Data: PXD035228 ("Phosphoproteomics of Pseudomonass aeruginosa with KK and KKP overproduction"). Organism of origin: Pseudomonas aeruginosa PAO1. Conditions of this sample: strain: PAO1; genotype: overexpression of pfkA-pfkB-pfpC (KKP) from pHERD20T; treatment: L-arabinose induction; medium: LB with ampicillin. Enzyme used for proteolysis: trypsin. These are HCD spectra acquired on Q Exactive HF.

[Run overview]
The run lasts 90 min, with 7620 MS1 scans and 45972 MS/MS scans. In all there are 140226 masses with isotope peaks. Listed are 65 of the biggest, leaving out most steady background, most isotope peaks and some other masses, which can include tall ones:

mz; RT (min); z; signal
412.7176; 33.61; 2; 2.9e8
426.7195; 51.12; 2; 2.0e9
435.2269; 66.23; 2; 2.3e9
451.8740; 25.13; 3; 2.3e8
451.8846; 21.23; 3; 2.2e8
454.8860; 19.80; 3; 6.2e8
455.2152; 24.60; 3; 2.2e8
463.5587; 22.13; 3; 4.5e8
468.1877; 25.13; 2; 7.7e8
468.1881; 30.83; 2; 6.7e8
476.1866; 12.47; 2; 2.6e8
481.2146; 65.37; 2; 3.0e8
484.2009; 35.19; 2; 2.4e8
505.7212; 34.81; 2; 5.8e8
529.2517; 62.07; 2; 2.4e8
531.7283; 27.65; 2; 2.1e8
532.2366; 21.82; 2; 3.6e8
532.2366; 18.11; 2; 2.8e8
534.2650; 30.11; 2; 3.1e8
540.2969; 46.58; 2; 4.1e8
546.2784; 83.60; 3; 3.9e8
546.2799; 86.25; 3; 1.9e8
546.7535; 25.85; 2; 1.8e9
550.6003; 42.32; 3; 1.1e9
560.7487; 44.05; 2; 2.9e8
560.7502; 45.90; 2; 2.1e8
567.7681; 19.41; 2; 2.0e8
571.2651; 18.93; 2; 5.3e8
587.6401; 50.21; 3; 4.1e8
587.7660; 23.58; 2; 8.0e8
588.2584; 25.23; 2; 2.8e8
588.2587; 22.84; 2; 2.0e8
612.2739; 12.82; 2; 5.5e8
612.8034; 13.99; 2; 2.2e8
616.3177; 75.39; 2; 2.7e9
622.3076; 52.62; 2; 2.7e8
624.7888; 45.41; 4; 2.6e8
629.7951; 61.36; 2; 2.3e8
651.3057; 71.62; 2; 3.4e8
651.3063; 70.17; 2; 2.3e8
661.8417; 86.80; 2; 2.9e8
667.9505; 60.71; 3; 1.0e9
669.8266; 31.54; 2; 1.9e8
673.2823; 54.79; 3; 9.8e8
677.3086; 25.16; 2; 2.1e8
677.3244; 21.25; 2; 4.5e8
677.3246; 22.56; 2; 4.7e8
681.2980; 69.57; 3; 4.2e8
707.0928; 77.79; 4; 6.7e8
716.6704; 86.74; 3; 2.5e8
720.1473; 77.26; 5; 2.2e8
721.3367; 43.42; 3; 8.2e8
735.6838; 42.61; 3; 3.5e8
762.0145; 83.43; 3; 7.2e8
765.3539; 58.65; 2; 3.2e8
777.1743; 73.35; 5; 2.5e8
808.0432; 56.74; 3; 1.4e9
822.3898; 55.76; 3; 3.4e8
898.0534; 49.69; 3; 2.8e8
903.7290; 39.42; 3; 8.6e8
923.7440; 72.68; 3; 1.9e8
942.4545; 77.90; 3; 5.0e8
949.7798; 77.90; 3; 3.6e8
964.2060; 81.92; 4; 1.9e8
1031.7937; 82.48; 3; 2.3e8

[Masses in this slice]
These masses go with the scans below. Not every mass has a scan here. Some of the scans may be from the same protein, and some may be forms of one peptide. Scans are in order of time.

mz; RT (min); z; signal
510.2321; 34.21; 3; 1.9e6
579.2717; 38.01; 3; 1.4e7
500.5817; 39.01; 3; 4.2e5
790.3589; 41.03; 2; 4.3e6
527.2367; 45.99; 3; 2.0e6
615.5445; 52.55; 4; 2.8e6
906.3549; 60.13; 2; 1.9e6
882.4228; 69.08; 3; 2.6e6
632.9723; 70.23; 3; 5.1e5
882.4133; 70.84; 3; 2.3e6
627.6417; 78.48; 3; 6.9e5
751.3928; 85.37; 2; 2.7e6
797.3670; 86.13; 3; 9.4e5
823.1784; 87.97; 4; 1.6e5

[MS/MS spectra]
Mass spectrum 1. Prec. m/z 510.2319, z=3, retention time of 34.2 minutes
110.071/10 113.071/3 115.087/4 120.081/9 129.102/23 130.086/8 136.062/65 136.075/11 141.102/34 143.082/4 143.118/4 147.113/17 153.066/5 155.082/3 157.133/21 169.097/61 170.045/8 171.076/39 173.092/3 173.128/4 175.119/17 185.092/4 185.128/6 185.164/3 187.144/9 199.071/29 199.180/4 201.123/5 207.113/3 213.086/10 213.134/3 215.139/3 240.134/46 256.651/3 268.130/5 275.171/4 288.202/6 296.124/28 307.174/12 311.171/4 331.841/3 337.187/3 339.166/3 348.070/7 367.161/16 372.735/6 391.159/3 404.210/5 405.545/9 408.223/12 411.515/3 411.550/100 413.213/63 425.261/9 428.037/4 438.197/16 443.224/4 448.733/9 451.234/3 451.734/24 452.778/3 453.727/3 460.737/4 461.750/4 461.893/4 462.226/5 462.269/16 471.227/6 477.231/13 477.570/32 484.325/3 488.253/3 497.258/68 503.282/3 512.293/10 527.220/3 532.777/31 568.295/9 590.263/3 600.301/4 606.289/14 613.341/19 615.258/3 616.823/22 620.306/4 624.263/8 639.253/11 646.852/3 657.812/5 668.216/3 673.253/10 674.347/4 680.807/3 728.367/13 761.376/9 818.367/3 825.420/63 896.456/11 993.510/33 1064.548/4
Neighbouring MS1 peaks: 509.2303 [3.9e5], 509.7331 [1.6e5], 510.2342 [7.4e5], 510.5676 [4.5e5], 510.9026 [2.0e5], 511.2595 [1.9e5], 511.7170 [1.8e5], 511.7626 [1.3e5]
Suggested sequence: S[Phospho]EPAAPAPDTSHLR
Match probability: 0.99
Assignments: 110.071: immonium H; 115.087: internal AA-CO; 141.102: internal PA-CO; 143.082: internal AA; 169.097: internal PA; 175.119: y1; 185.092: internal PD-CO; 199.071: b2-H3PO4; 213.086: internal PD; 213.134: y3^2; 240.134: internal PAA; 256.651: y4^2; 288.202: y2; 296.124: b3-H3PO4; 307.174: y5^2; 311.171: internal AAPA; 337.187: internal PAAP; 367.161: b4-H3PO4; 404.210: y7-H2O^2; 408.223: internal PAAPA; 411.550: y12^3; 413.213: y7^2; 425.261: y3; 438.197: b5-H3PO4; 448.733: y8^2; 477.570: precursor-H3PO4^3; 488.253: y9-H2O^2; 497.258: y9^2; 512.293: y4; 532.777: y10^2; 568.295: y11^2; 606.289: b7-H3PO4; 613.341: y5; 616.823: y12^2; 728.367: y6; 818.367: b9-H3PO4; 825.420: y7; 896.456: y8; 993.510: y9; 1064.548: y10

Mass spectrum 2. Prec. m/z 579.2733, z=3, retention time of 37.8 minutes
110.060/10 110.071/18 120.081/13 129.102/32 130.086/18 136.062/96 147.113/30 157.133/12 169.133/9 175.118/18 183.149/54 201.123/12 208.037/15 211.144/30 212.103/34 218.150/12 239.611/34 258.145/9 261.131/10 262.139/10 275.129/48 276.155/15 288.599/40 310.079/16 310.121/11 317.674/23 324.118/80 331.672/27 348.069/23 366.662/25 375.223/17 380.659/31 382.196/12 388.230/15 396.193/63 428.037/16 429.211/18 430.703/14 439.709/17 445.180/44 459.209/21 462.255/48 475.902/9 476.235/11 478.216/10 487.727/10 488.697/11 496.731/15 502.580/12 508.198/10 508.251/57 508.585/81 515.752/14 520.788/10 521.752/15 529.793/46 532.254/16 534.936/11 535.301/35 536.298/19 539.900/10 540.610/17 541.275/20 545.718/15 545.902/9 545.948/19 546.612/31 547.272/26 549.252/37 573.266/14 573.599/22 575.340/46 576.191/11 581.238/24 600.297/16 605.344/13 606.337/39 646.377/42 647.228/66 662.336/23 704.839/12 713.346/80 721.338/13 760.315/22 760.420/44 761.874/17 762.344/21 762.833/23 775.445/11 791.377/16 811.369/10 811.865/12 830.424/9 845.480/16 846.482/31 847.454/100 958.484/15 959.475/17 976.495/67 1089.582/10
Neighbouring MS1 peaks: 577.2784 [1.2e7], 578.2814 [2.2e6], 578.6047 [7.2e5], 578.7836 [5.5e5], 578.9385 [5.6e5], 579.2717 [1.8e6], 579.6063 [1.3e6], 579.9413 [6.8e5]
Suggested sequence: RS[Phospho]HDALESNALSVEK
Match probability: 0.99
Assignments: 110.071: immonium H; 129.102: y1-H2O; 130.086: y1-NH3; 147.113: y1; 201.123: internal LS; 239.611: b4-H3PO4^2; 258.145: y2-H2O; 275.129: b5-H3PO4^2; 276.155: y2; 288.599: b4^2; 324.118: b5^2; 331.672: b6-H3PO4^2; 375.223: y3; 380.659: b6^2; 396.193: b7-H3PO4^2; 439.709: b8-H3PO4^2; 445.180: b7^2; 462.255: y4; 478.216: b4-H3PO4; 488.697: b8^2; 496.731: b9-H3PO4^2; 532.254: b10-H3PO4^2; 545.718: b9^2; 546.612: precursor-H3PO4^3; 549.252: b5-H3PO4; 573.266: precursor-H2O^3; 573.599: precursor-NH3^3; 575.340: y5; 576.191: b4; 581.238: b10^2; 646.377: y6; 647.228: b5; 662.336: b6-H3PO4; 760.315: b6; 760.420: y7; 791.377: b7-H3PO4; 830.424: y8-NH3; 847.454: y8; 958.484: y9-H2O; 959.475: y9-NH3; 976.495: y9; 1089.582: y10

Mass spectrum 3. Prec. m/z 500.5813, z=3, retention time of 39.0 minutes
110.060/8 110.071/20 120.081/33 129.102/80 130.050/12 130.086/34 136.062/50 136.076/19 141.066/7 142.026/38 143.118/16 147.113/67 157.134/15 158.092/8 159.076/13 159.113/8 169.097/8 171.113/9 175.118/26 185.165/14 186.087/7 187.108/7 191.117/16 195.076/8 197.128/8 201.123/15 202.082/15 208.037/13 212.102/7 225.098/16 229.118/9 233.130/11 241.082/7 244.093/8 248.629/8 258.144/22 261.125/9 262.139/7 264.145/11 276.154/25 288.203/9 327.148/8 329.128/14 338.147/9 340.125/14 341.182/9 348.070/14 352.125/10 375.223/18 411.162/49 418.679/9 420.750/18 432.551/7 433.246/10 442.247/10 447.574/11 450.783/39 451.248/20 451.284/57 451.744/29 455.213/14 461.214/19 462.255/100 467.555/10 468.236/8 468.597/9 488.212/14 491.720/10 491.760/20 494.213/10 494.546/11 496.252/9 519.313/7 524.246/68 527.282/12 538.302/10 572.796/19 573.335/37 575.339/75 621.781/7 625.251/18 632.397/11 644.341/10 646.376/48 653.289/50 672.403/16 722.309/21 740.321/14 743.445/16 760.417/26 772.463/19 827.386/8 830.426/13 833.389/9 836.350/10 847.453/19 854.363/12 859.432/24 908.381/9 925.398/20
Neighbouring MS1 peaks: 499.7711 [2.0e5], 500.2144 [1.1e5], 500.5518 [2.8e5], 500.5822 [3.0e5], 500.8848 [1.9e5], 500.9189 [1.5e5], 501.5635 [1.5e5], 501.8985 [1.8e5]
Against scan 2, this peptide measures about 236.08 Da lighter. Shared peaks include scan 2's y1, y2, y3, y4, y5, y6, y7 and y8. Moved by the same mass, divided by the ion's charge: scan 2's b5 to 411.162 (b4 here), b6 to 524.246 (b5 here), b7^2 to 327.148 (b6^2 here).
Suggested sequence: SHDALESNALSVEK
Match probability: 0.99
Assignments: 110.071: immonium H; 129.102: y1-H2O; 130.086: y1-NH3; 147.113: y1; 225.098: b2; 258.144: y2-H2O; 276.154: y2; 327.148: b6^2; 340.125: b3; 375.223: y3; 411.162: b4; 418.679: b8-H2O^2; 462.255: y4; 496.252: a5; 524.246: b5; 575.339: y5; 646.376: y6; 653.289: b6; 722.309: b7-H2O; 740.321: b7; 760.417: y7; 830.426: y8-NH3; 836.350: b8-H2O; 847.453: y8; 854.363: b8; 908.381: b9-NH3; 925.398: b9

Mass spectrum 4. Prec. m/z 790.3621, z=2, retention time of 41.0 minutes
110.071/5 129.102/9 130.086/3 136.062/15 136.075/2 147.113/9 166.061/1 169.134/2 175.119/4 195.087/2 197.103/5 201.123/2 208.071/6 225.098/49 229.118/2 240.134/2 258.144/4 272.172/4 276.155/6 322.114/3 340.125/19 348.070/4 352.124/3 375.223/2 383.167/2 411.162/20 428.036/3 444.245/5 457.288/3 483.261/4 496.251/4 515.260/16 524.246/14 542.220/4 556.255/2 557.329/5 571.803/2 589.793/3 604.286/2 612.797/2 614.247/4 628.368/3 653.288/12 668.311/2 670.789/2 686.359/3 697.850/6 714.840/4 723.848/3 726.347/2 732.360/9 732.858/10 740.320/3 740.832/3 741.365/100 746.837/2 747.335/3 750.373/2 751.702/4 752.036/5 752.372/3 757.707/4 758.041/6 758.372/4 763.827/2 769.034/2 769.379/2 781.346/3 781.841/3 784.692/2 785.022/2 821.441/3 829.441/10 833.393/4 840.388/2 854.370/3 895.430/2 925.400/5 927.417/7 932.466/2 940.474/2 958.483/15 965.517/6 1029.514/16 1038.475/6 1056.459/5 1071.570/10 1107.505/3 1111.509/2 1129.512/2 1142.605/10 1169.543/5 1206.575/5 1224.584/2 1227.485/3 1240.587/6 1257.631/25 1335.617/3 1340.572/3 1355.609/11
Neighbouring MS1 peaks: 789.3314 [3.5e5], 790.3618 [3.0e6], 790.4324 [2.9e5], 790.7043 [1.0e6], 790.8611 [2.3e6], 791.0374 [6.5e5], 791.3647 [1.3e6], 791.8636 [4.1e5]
Against scan 3, this peptide measures about 79.99 Da heavier. Recurring here: that scan's b5, b6, b7, b8, b9, y1, y2 and y3. Shifted by that mass: that scan's y6 to 726.347, y7 to 840.388.
Suggested sequence: SHDALESNALS[Phospho]VEK
Match probability: 0.90
Assignments: 110.071: immonium H; 129.102: y1-H2O; 130.086: y1-NH3; 147.113: y1; 197.103: a2; 201.123: internal VE-CO; 225.098: b2; 229.118: internal VE; 258.144: y2-H2O; 276.155: y2; 322.114: b3-H2O; 340.125: b3; 352.124: internal ALS[Phospho]; 375.223: y3; 383.167: a4; 411.162: b4; 444.245: y4-H3PO4; 496.251: a5; 524.246: b5; 542.220: y4; 557.329: y5-H3PO4; 571.803: y11-H3PO4^2; 628.368: y6-H3PO4; 653.288: b6; 668.311: b13-H3PO4^2; 697.850: y13-H3PO4^2; 726.347: y6; 740.320: b7; 741.365: precursor-H3PO4^2; 746.837: y13^2; 747.335: y13^2 isotope; 781.346: precursor-H2O^2; 781.841: precursor-NH3^2; 829.441: y8-H3PO4; 840.388: y7; 854.370: b8; 925.400: b9; 927.417: y8; 958.483: y9-H3PO4; 1038.475: b10; 1056.459: y9; 1071.570: y10-H3PO4; 1107.505: b11-H3PO4; 1142.605: y11-H3PO4; 1169.543: y10; 1206.575: b12-H3PO4; 1240.587: y11; 1257.631: y12-H3PO4; 1335.617: b13-H3PO4; 1355.609: y12

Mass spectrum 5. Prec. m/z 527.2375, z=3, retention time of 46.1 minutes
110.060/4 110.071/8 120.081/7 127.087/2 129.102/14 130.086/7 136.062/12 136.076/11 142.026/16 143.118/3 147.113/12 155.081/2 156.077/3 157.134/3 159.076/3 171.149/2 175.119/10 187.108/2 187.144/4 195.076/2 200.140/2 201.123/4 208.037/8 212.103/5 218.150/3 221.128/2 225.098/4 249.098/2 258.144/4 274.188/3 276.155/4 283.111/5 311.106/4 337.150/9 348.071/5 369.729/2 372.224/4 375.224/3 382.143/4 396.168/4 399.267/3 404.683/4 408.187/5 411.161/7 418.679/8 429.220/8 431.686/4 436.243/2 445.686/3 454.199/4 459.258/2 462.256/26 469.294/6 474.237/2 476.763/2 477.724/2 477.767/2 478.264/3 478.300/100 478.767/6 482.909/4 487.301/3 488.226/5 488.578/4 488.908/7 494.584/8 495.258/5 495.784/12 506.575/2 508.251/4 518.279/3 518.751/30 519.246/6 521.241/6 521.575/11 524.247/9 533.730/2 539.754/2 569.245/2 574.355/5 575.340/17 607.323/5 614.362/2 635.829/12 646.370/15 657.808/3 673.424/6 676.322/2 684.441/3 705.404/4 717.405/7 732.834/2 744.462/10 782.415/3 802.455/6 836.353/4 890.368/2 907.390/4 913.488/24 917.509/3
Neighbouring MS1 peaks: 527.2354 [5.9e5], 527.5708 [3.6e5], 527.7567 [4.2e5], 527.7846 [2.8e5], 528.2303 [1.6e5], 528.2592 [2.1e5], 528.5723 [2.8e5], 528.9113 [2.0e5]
The same neutral mass as scan 4, at another charge, but 5 min later. A modification may sit on another residue here, which would move the fragments between the two sites. Recurring here: scan 4's b2, b4, b5, y1, y2 and y3.
Suggested sequence: SHDALES[Phospho]NALSVEK
Match probability: 0.99
Assignments: 110.071: immonium H; 129.102: y1-H2O; 130.086: y1-NH3; 147.113: y1; 225.098: b2; 258.144: y2-H2O; 276.155: y2; 375.224: y3; 411.161: b4; 418.679: b8-H3PO4^2; 454.199: b9-H3PO4^2; 462.256: y4; 494.584: precursor-H3PO4^3; 521.241: precursor-H2O^3; 521.575: precursor-H2O^3 isotope; 524.247: b5; 575.340: y5; 646.370: y6; 836.353: b8-H3PO4; 907.390: b9-H3PO4

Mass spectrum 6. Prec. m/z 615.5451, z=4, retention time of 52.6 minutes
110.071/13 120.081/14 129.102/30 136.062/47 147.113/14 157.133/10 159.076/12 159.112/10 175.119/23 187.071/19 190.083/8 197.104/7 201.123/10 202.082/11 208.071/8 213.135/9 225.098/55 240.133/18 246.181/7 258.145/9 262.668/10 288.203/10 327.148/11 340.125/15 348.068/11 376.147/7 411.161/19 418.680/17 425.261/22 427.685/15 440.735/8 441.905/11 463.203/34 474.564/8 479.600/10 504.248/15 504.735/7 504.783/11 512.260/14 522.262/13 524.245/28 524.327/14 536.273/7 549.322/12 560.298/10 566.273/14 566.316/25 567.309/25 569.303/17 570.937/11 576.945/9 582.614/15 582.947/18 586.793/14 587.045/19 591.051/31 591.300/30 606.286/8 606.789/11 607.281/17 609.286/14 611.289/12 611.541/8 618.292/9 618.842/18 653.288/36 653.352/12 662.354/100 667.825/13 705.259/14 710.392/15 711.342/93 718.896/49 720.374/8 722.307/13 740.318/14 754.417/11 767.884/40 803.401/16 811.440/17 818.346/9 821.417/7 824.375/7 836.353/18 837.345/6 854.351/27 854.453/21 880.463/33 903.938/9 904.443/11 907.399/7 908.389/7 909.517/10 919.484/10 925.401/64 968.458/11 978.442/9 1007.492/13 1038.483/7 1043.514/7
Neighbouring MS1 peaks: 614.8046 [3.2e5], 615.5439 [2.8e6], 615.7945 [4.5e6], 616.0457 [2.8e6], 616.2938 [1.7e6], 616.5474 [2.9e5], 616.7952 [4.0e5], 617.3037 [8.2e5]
Against scan 4, this peptide measures about 879.44 Da heavier. Shared peaks include that scan's b2, b3, b4, b5, b6, b7, b9 and b10.
Suggested sequence: SHDALESNALSVEKS[Phospho]TGEVHLR
Match probability: 0.85
Not ruled out: SHDALESNALSVEKST[Phospho]GEVHLR 0.10
These differ only in where the modification sits.
Assignments for the leading candidate: 110.071: immonium H; 159.076: internal TG; 175.119: y1; 187.071: internal DA; 197.104: a2; 201.123: internal LS; 202.082: internal SN; 213.135: y3^2; 225.098: b2; 240.133: internal EK-H2O; 258.145: internal EK; 262.668: y4^2; 288.203: y2; 327.148: b6^2; 340.125: b3; 411.161: b4; 418.680: b8-H2O^2; 425.261: y3; 427.685: b8^2; 440.735: y8-H3PO4^2; 463.203: b9^2; 474.564: y12^3; 504.783: y9-H3PO4^2; 512.260: y13^3; 524.245: b5; 524.327: y4; 569.303: y10-H3PO4^2; 591.051: precursor-H3PO4^4; 591.300: precursor-H3PO4^4 isotope; 609.286: y10-H2O^2; 611.289: precursor-NH3^4; 611.541: precursor-NH3^4 isotope; 618.292: y10^2; 618.842: y11-H3PO4^2; 653.288: b6; 662.354: y12-H3PO4^2; 667.825: y11^2; 710.392: y6; 711.342: y12^2; 718.896: y13-H3PO4^2; 722.307: b7-H2O; 740.318: b7; 754.417: y14-H3PO4^2; 767.884: y13^2; 803.401: y14^2; 811.440: y7; 836.353: b8-H2O; 880.463: y8-H3PO4; 903.938: y16^2; 904.443: y16^2 isotope; 925.401: b9; 968.458: y17^2; 978.442: y8; 1038.483: b10

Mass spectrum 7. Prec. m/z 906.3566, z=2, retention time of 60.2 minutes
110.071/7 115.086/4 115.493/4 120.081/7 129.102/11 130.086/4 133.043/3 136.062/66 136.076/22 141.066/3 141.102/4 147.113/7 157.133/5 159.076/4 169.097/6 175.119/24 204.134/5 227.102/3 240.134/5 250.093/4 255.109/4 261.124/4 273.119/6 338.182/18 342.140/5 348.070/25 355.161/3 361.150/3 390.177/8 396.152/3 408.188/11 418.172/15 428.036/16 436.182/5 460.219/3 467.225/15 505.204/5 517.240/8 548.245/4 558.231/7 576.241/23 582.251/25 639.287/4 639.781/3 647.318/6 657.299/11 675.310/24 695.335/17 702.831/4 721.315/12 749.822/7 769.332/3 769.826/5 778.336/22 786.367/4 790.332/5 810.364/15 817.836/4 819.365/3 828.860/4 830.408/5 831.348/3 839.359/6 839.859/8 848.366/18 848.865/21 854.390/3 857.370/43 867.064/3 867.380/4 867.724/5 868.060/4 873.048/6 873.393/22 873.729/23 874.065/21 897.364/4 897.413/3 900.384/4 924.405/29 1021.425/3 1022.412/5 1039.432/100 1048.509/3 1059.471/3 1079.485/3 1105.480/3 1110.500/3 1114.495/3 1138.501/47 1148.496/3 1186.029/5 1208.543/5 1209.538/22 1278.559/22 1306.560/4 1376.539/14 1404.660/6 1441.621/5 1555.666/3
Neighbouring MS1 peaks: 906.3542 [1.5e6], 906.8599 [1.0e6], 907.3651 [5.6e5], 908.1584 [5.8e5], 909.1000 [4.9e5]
Suggested sequence: GTGGYS[Phospho]AVDNDIDEYR
Match probability: 0.99
Assignments: 136.076: immonium Y; 141.066: b2-H2O; 159.076: b2; 175.119: y1; 255.109: b4-H2O; 273.119: b4; 338.182: y2; 408.188: a5; 418.172: b5-H2O; 436.182: b5; 467.225: y3; 505.204: b6-H3PO4; 576.241: b7-H3PO4; 582.251: y4; 639.781: y11-H3PO4^2; 675.310: b8-H3PO4; 695.335: y5; 721.315: y12-H3PO4^2; 749.822: y13-H3PO4^2; 778.336: y14-H3PO4^2; 790.332: b9-H3PO4; 810.364: y6; 828.860: y15-H3PO4^2; 857.370: precursor-H3PO4^2; 924.405: y7; 1021.425: y8-H2O; 1022.412: y8-NH3; 1039.432: y8; 1138.501: y9; 1209.538: y10; 1278.559: y11-H3PO4; 1376.539: y11; 1441.621: y12-H3PO4; 1555.666: y14-H3PO4

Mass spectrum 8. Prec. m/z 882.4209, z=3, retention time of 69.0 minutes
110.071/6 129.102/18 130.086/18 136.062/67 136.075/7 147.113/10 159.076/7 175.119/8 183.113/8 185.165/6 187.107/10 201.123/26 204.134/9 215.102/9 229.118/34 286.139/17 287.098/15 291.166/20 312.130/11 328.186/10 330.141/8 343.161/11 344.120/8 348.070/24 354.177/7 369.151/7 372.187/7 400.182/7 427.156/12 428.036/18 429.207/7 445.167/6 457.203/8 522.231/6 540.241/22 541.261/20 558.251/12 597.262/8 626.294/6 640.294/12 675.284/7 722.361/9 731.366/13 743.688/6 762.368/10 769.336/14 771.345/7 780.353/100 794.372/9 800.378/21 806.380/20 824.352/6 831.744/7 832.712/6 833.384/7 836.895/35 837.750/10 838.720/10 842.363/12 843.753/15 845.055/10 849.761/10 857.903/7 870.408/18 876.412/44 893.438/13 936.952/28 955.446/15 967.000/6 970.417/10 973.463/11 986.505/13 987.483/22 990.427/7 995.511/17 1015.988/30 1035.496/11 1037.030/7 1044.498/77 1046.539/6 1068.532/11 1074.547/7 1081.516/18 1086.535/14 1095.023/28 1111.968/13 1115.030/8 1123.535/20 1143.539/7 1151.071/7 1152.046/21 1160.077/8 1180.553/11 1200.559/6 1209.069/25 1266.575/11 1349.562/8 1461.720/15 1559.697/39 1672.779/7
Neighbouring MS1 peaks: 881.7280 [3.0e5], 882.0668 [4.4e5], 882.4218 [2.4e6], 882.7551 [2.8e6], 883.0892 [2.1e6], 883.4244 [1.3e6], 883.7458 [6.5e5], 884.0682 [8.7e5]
Suggested sequence: LDGGGGTGGTSILPITS[Phospho]PSKEGYESGK
Match probability: 0.75
Not ruled out: LDGGGGTGGTSILPIT[Phospho]SPSKEGYESGK 0.25
These differ only in where the modification sits.
Assignments for the leading candidate: 129.102: y1-H2O; 130.086: y1-NH3; 136.075: immonium Y; 147.113: y1; 159.076: internal GT; 187.107: y2-NH3; 201.123: a2; 204.134: y2; 229.118: b2; 286.139: b3; 287.098: internal DGGG; 291.166: y3; 343.161: b4; 372.187: a5; 400.182: b5; 429.207: a6; 457.203: b6; 540.241: b7-H2O; 541.261: y10^2; 558.251: b7; 597.262: b8-H2O; 626.294: y12-H3PO4^2; 640.294: y6; 675.284: y12^2; 731.366: y14-H3PO4^2; 769.336: y7; 771.345: y14-H2O^2; 780.353: y14^2; 806.380: y25^3; 836.895: y15^2; 842.363: b11-H2O; 849.761: precursor-H3PO4^3; 876.412: precursor-H2O^3; 893.438: y16^2; 936.952: y17^2; 955.446: b12-H2O; 967.000: y19-H3PO4^2; 973.463: b12; 987.483: y18^2; 995.511: y20-H3PO4^2; 1015.988: y19^2; 1035.496: y20-H2O^2; 1044.498: y20^2; 1068.532: b13-H2O; 1074.547: y22-H3PO4^2; 1081.516: y10; 1086.535: b13; 1095.023: y21^2; 1123.535: y22^2; 1143.539: y23-NH3^2; 1152.046: y23^2; 1160.077: y25-H3PO4^2; 1180.553: y24^2; 1200.559: y25-NH3^2; 1209.069: y25^2; 1266.575: y26^2; 1349.562: y12; 1461.720: y14-H3PO4; 1559.697: y14; 1672.779: y15

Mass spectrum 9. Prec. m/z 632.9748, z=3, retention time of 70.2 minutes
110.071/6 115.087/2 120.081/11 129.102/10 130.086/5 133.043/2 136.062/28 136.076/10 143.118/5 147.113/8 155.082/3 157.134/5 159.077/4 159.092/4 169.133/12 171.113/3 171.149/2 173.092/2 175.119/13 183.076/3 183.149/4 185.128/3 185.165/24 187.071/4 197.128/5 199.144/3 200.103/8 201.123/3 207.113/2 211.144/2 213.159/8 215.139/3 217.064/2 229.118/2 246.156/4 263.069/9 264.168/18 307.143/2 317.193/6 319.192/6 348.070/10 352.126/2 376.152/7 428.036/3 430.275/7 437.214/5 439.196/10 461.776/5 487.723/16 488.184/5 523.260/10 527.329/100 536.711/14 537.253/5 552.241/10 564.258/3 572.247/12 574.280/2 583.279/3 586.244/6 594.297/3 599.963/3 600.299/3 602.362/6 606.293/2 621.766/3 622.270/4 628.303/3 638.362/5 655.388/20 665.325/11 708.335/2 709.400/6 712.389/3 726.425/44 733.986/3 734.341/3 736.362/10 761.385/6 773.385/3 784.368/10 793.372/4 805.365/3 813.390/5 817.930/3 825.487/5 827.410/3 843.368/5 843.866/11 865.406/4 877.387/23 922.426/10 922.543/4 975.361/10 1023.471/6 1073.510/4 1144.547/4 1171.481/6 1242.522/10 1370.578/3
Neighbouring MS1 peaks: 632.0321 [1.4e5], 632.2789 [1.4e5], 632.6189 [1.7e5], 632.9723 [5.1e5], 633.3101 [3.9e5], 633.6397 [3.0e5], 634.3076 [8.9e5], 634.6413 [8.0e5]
Suggested sequence: M[Oxidation]DLFRS[Phospho]EPVAQPLAAR
Match probability: 0.99
Assignments: 120.081: immonium F; 143.118: internal VA-CO; 157.134: internal LA-CO; 169.133: internal PV-CO; 171.113: internal VA; 175.119: y1; 183.149: internal PL-CO; 185.128: internal LA; 197.128: internal PV; 200.103: internal AQ; 201.123: internal DL-CO; 211.144: internal PL; 229.118: internal DL; 246.156: y2; 263.069: b2; 264.168: y5^2; 317.193: y3; 376.152: b3; 430.275: y4; 439.196: b7-H3PO4^2; 461.776: y9^2; 487.723: b8-H3PO4^2; 488.184: b7^2; 527.329: y5; 536.711: b8^2; 537.253: b9-H3PO4^2; 586.244: b9^2; 621.766: b10^2; 622.270: b10^2 isotope; 638.362: y6-NH3; 655.388: y6; 709.400: y7-NH3; 712.389: y13-H3PO4^2; 726.425: y7; 761.385: y13^2; 817.930: y14^2; 825.487: y8; 877.387: b7-H3PO4; 922.543: y9; 975.361: b7; 1073.510: b9-H3PO4; 1144.547: b10-H3PO4; 1171.481: b9; 1242.522: b10; 1370.578: b11

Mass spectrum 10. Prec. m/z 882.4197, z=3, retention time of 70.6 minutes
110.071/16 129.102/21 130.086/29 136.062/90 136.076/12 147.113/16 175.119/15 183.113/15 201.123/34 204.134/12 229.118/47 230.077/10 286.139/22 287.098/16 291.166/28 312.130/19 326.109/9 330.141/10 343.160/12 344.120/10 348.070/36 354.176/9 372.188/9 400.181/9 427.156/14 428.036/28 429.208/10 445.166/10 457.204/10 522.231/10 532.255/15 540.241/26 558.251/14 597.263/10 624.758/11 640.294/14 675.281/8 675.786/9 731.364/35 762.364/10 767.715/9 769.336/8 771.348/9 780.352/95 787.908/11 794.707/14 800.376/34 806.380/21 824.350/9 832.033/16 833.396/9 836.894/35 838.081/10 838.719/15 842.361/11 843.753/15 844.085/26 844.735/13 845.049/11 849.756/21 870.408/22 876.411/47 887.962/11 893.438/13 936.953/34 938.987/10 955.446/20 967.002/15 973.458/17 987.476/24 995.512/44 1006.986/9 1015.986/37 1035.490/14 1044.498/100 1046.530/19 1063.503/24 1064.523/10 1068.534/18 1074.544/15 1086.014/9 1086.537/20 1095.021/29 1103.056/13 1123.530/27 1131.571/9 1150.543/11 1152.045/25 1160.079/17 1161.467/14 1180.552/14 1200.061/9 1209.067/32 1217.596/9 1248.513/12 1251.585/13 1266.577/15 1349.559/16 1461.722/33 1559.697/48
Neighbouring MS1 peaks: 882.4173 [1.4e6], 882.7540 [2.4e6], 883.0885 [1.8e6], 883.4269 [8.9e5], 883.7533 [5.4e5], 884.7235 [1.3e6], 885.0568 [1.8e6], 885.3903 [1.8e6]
Suggested sequence: LDGGGGTGGTSILPITSPS[Phospho]KEGYESGK
Match probability: 0.98
Assignments: 129.102: y1-H2O; 130.086: y1-NH3; 136.076: immonium Y; 147.113: y1; 201.123: a2; 204.134: y2; 229.118: b2; 230.077: internal DGG; 286.139: b3; 287.098: internal DGGG; 291.166: y3; 343.160: b4; 372.188: a5; 400.181: b5; 429.208: a6; 457.204: b6; 532.255: y10-H3PO4^2; 540.241: b7-H2O; 558.251: b7; 597.263: b8-H2O; 624.758: y11^2; 640.294: y6; 675.281: y12^2; 675.786: y12^2 isotope; 731.364: y14-H3PO4^2; 769.336: y7; 771.348: y14-H2O^2; 780.352: y14^2; 787.908: y15-H3PO4^2; 806.380: y25^3; 836.894: y15^2; 842.361: b11-H2O; 849.756: precursor-H3PO4^3; 876.411: precursor-H2O^3; 887.962: y17-H3PO4^2; 893.438: y16^2; 936.953: y17^2; 955.446: b12-H2O; 967.002: y19-H3PO4^2; 973.458: b12; 987.476: y18^2; 995.512: y20-H3PO4^2; 1006.986: y19-H2O^2; 1015.986: y19^2; 1035.490: y20-H2O^2; 1044.498: y20^2; 1063.503: y10-H3PO4; 1064.523: b23-H3PO4^2; 1068.534: b13-H2O; 1074.544: y22-H3PO4^2; 1086.014: y21-H2O^2; 1086.537: b13; 1095.021: y21^2; 1103.056: y23-H3PO4^2; 1123.530: y22^2; 1131.571: y24-H3PO4^2; 1150.543: y11-H3PO4; 1152.045: y23^2; 1160.079: y25-H3PO4^2; 1180.552: y24^2; 1200.061: y25-H2O^2; 1209.067: y25^2; 1217.596: y26-H3PO4^2; 1248.513: y11; 1251.585: y12-H3PO4; 1266.577: y26^2; 1349.559: y12; 1461.722: y14-H3PO4; 1559.697: y14

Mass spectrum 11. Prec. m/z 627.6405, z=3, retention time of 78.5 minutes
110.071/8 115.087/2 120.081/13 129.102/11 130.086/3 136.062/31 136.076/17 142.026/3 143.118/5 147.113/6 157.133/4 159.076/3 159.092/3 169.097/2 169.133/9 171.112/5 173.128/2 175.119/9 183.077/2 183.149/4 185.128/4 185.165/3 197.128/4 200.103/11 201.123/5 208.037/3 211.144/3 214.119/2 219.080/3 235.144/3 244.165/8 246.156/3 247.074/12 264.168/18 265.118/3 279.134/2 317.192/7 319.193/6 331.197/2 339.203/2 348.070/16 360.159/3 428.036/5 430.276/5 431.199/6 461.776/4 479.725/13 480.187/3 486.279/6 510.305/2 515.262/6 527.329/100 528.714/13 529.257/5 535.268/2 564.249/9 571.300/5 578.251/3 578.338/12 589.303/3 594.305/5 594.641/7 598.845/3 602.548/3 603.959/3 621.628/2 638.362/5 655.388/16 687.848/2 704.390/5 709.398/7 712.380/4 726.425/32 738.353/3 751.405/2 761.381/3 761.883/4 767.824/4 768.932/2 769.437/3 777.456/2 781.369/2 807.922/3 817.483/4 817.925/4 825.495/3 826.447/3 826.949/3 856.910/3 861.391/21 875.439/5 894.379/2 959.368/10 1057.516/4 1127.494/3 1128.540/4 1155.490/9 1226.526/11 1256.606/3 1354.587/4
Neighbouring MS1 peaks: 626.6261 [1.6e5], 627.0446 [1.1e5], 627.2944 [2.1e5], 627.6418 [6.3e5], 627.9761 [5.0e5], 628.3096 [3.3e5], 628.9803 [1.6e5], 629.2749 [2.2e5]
Against scan 9, the neutral mass is about 16.00 Da lighter. The peaks in common include scan 9's y5, y5^2, y6, y7, y8, y9^2, y13^2 and y14^2. Moved by the same mass, divided by the ion's charge: scan 9's b3 to 360.159, b7 to 959.368, b7^2 to 480.187, b8^2 to 528.714, b9 to 1155.490.
Suggested sequence: MDLFRS[Phospho]EPVAQPLAAR
Match probability: 0.99
Assignments: 120.081: immonium F; 143.118: internal VA-CO; 157.133: internal LA-CO; 169.133: internal PV-CO; 171.112: internal VA; 175.119: y1; 183.149: internal PL-CO; 185.128: internal LA; 197.128: internal PV; 200.103: internal AQ; 211.144: internal PL; 219.080: a2; 246.156: y2; 247.074: b2; 264.168: y5^2; 317.192: y3; 339.203: internal QPL; 360.159: b3; 430.276: y4; 431.199: b7-H3PO4^2; 461.776: y9^2; 479.725: b8-H3PO4^2; 480.187: b7^2; 510.305: y5-NH3; 527.329: y5; 528.714: b8^2; 529.257: b9-H3PO4^2; 578.251: b9^2; 638.362: y6-NH3; 655.388: y6; 687.848: y12^2; 709.398: y7-NH3; 726.425: y7; 761.381: y13^2; 761.883: y13^2 isotope; 768.932: y14-H3PO4^2; 769.437: y14-H3PO4^2 isotope; 817.925: y14^2; 825.495: y8; 826.447: y15-H3PO4^2; 826.949: y15-H3PO4^2 isotope; 861.391: b7-H3PO4; 875.439: y15^2; 959.368: b7; 1057.516: b9-H3PO4; 1127.494: a9; 1128.540: b10-H3PO4; 1155.490: b9; 1226.526: b10; 1256.606: b11-H3PO4; 1354.587: b11

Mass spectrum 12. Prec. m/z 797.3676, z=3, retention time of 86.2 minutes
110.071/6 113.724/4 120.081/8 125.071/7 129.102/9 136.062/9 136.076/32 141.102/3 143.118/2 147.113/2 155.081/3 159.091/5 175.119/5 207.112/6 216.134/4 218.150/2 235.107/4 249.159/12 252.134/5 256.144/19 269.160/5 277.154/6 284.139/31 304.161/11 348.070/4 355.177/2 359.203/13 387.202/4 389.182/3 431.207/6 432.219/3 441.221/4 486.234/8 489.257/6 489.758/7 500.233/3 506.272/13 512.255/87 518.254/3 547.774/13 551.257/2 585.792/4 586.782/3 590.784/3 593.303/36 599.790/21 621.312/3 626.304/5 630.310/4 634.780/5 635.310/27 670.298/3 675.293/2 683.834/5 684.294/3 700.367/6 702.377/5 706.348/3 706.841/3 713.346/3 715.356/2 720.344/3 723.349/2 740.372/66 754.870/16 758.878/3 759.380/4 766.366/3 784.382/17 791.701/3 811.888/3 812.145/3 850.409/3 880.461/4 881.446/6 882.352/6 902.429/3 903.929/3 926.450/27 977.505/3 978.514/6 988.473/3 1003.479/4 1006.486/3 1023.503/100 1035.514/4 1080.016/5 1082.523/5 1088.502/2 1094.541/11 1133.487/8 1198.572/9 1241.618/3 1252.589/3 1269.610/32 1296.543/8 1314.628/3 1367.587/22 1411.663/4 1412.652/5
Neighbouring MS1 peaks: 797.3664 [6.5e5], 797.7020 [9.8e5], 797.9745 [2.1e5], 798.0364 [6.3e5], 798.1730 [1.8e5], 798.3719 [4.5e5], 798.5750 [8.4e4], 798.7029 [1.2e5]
Suggested sequence: SKEGLDT[Phospho]APPGYAPWFSFPSR
Match probability: 0.98
Assignments: 120.081: immonium F; 136.076: immonium Y; 155.081: internal PG; 159.091: immonium W; 175.119: y1; 207.112: internal YA-CO; 216.134: b2; 235.107: internal YA; 252.134: internal PPG; 256.144: internal PW-CO; 284.139: internal PW; 355.177: internal APW; 359.203: y3; 389.182: internal PGYA; 431.207: internal PWF; 441.221: b9-H3PO4^2; 486.234: internal PPGYA; 506.272: y4; 512.255: y8^2; 518.254: b11-H3PO4^2; 547.774: y9^2; 593.303: y5; 599.790: b12-H3PO4^2; 630.310: b6; 635.310: b13-H3PO4^2; 675.293: b13-H2O^2; 683.834: b14-H3PO4^2; 684.294: b13^2; 706.348: y12^2; 713.346: b7-H3PO4; 723.349: y6-NH3; 740.372: y6; 754.870: y13^2; 784.382: b8-H3PO4; 850.409: b16-H3PO4^2; 882.352: b8; 926.450: y7; 1006.486: y8-NH3; 1023.503: y8; 1035.514: b11-H3PO4; 1094.541: y9; 1133.487: b11; 1198.572: b12-H3PO4; 1269.610: b13-H3PO4; 1296.543: b12; 1314.628: y11; 1367.587: b13

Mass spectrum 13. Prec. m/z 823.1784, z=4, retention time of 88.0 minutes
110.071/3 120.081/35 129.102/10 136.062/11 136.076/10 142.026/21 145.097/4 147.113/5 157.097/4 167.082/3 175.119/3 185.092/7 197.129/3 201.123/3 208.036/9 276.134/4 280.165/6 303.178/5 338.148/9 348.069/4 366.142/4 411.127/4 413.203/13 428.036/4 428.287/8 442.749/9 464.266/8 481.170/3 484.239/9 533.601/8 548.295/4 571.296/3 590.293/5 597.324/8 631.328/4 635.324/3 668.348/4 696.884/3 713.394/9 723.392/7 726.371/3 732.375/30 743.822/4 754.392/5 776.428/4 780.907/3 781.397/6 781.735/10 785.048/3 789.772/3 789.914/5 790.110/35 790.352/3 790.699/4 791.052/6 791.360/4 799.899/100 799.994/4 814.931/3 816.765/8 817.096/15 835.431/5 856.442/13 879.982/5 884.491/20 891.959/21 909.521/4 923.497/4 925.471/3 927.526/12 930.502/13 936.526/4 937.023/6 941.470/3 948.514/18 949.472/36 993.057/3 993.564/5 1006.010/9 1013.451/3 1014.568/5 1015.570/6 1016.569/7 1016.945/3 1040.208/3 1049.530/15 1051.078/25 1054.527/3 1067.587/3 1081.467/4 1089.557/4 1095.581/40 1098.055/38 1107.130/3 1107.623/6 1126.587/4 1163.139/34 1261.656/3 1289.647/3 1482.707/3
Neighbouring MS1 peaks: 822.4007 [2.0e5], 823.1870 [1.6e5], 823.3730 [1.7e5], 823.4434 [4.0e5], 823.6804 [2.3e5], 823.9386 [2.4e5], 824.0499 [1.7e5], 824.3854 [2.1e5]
Suggested sequence: TAPLHLDSLFPSLDAIPEQYRPDAPIEQR
Match probability: 0.90
Assignments: 110.071: immonium H; 120.081: immonium F; 136.076: immonium Y; 145.097: a2; 157.097: internal PS-CO; 167.082: internal PS-H2O; 175.119: y1; 185.092: internal PS; 201.123: internal SL; 303.178: y2; 413.203: internal PSLD; 484.239: internal PSLDA; 533.601: y13^3; 548.295: b10^2; 571.296: y14^3; 597.324: internal PSLDAI; 631.328: b12-H2O^2; 696.884: b13^2; 713.394: y6; 732.375: y19^3; 754.392: b14^2; 780.907: b15-H2O^2; 781.397: y20^3; 781.735: y20^3 isotope; 789.914: b15^2; 799.899: y13^2; 835.431: b8; 856.442: y14^2; 891.959: y15^2; 925.471: y8; 930.502: b9-H2O; 948.514: b9; 949.472: y16^2; 1006.010: y17^2; 1049.530: y18^2; 1067.587: a10; 1095.581: b10; 1098.055: y19^2; 1261.656: b12-H2O

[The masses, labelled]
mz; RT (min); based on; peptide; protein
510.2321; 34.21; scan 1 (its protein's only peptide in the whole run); S[Phospho]EPAAPAPDTSHLR; Uncharacterized protein (Q9I4T8) (rests on one peptide)
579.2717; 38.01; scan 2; RS[Phospho]HDALESNALSVEK; rpmF
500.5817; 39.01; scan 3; SHDALESNALSVEK; rpmF
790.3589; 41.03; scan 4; SHDALESNALS[Phospho]VEK; rpmF
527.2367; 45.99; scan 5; SHDALES[Phospho]NALSVEK; rpmF
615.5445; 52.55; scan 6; SHDALESNALSVEKS[Phospho]TGEVHLR (site uncertain); rpmF
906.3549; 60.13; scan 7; GTGGYS[Phospho]AVDNDIDEYR; opdC
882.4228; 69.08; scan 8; LDGGGGTGGTSILPITS[Phospho]PSKEGYESGK (site uncertain); opdC
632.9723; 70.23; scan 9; M[Oxidation]DLFRS[Phospho]EPVAQPLAAR; Replication-associated recombination protein A (Q9I0M5)
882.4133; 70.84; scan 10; LDGGGGTGGTSILPITSPS[Phospho]KEGYESGK; opdC
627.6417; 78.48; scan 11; MDLFRS[Phospho]EPVAQPLAAR; Replication-associated recombination protein A (Q9I0M5)
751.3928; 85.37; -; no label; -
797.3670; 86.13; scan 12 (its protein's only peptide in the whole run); SKEGLDT[Phospho]APPGYAPWFSFPSR; apaH (rests on one peptide)
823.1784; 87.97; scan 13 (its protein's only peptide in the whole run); TAPLHLDSLFPSLDAIPEQYRPDAPIEQR; Probable glyceraldehyde-3-phosphate dehydrogenase (Q9I1F5) (rests on one peptide)

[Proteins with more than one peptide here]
- Scans 2, 3, 4, 5 and 6: 3 peptides of Large ribosomal subunit protein bL32 (rpmF, Q9HZN4). These scans cover residues 17-39 of its 60 residues.
- Scans 7, 8 and 10: 2 peptides of Histidine porin OpdC (opdC, Q9I6X0). These scans cover residues 92-118 and 419-434 of its 444 residues.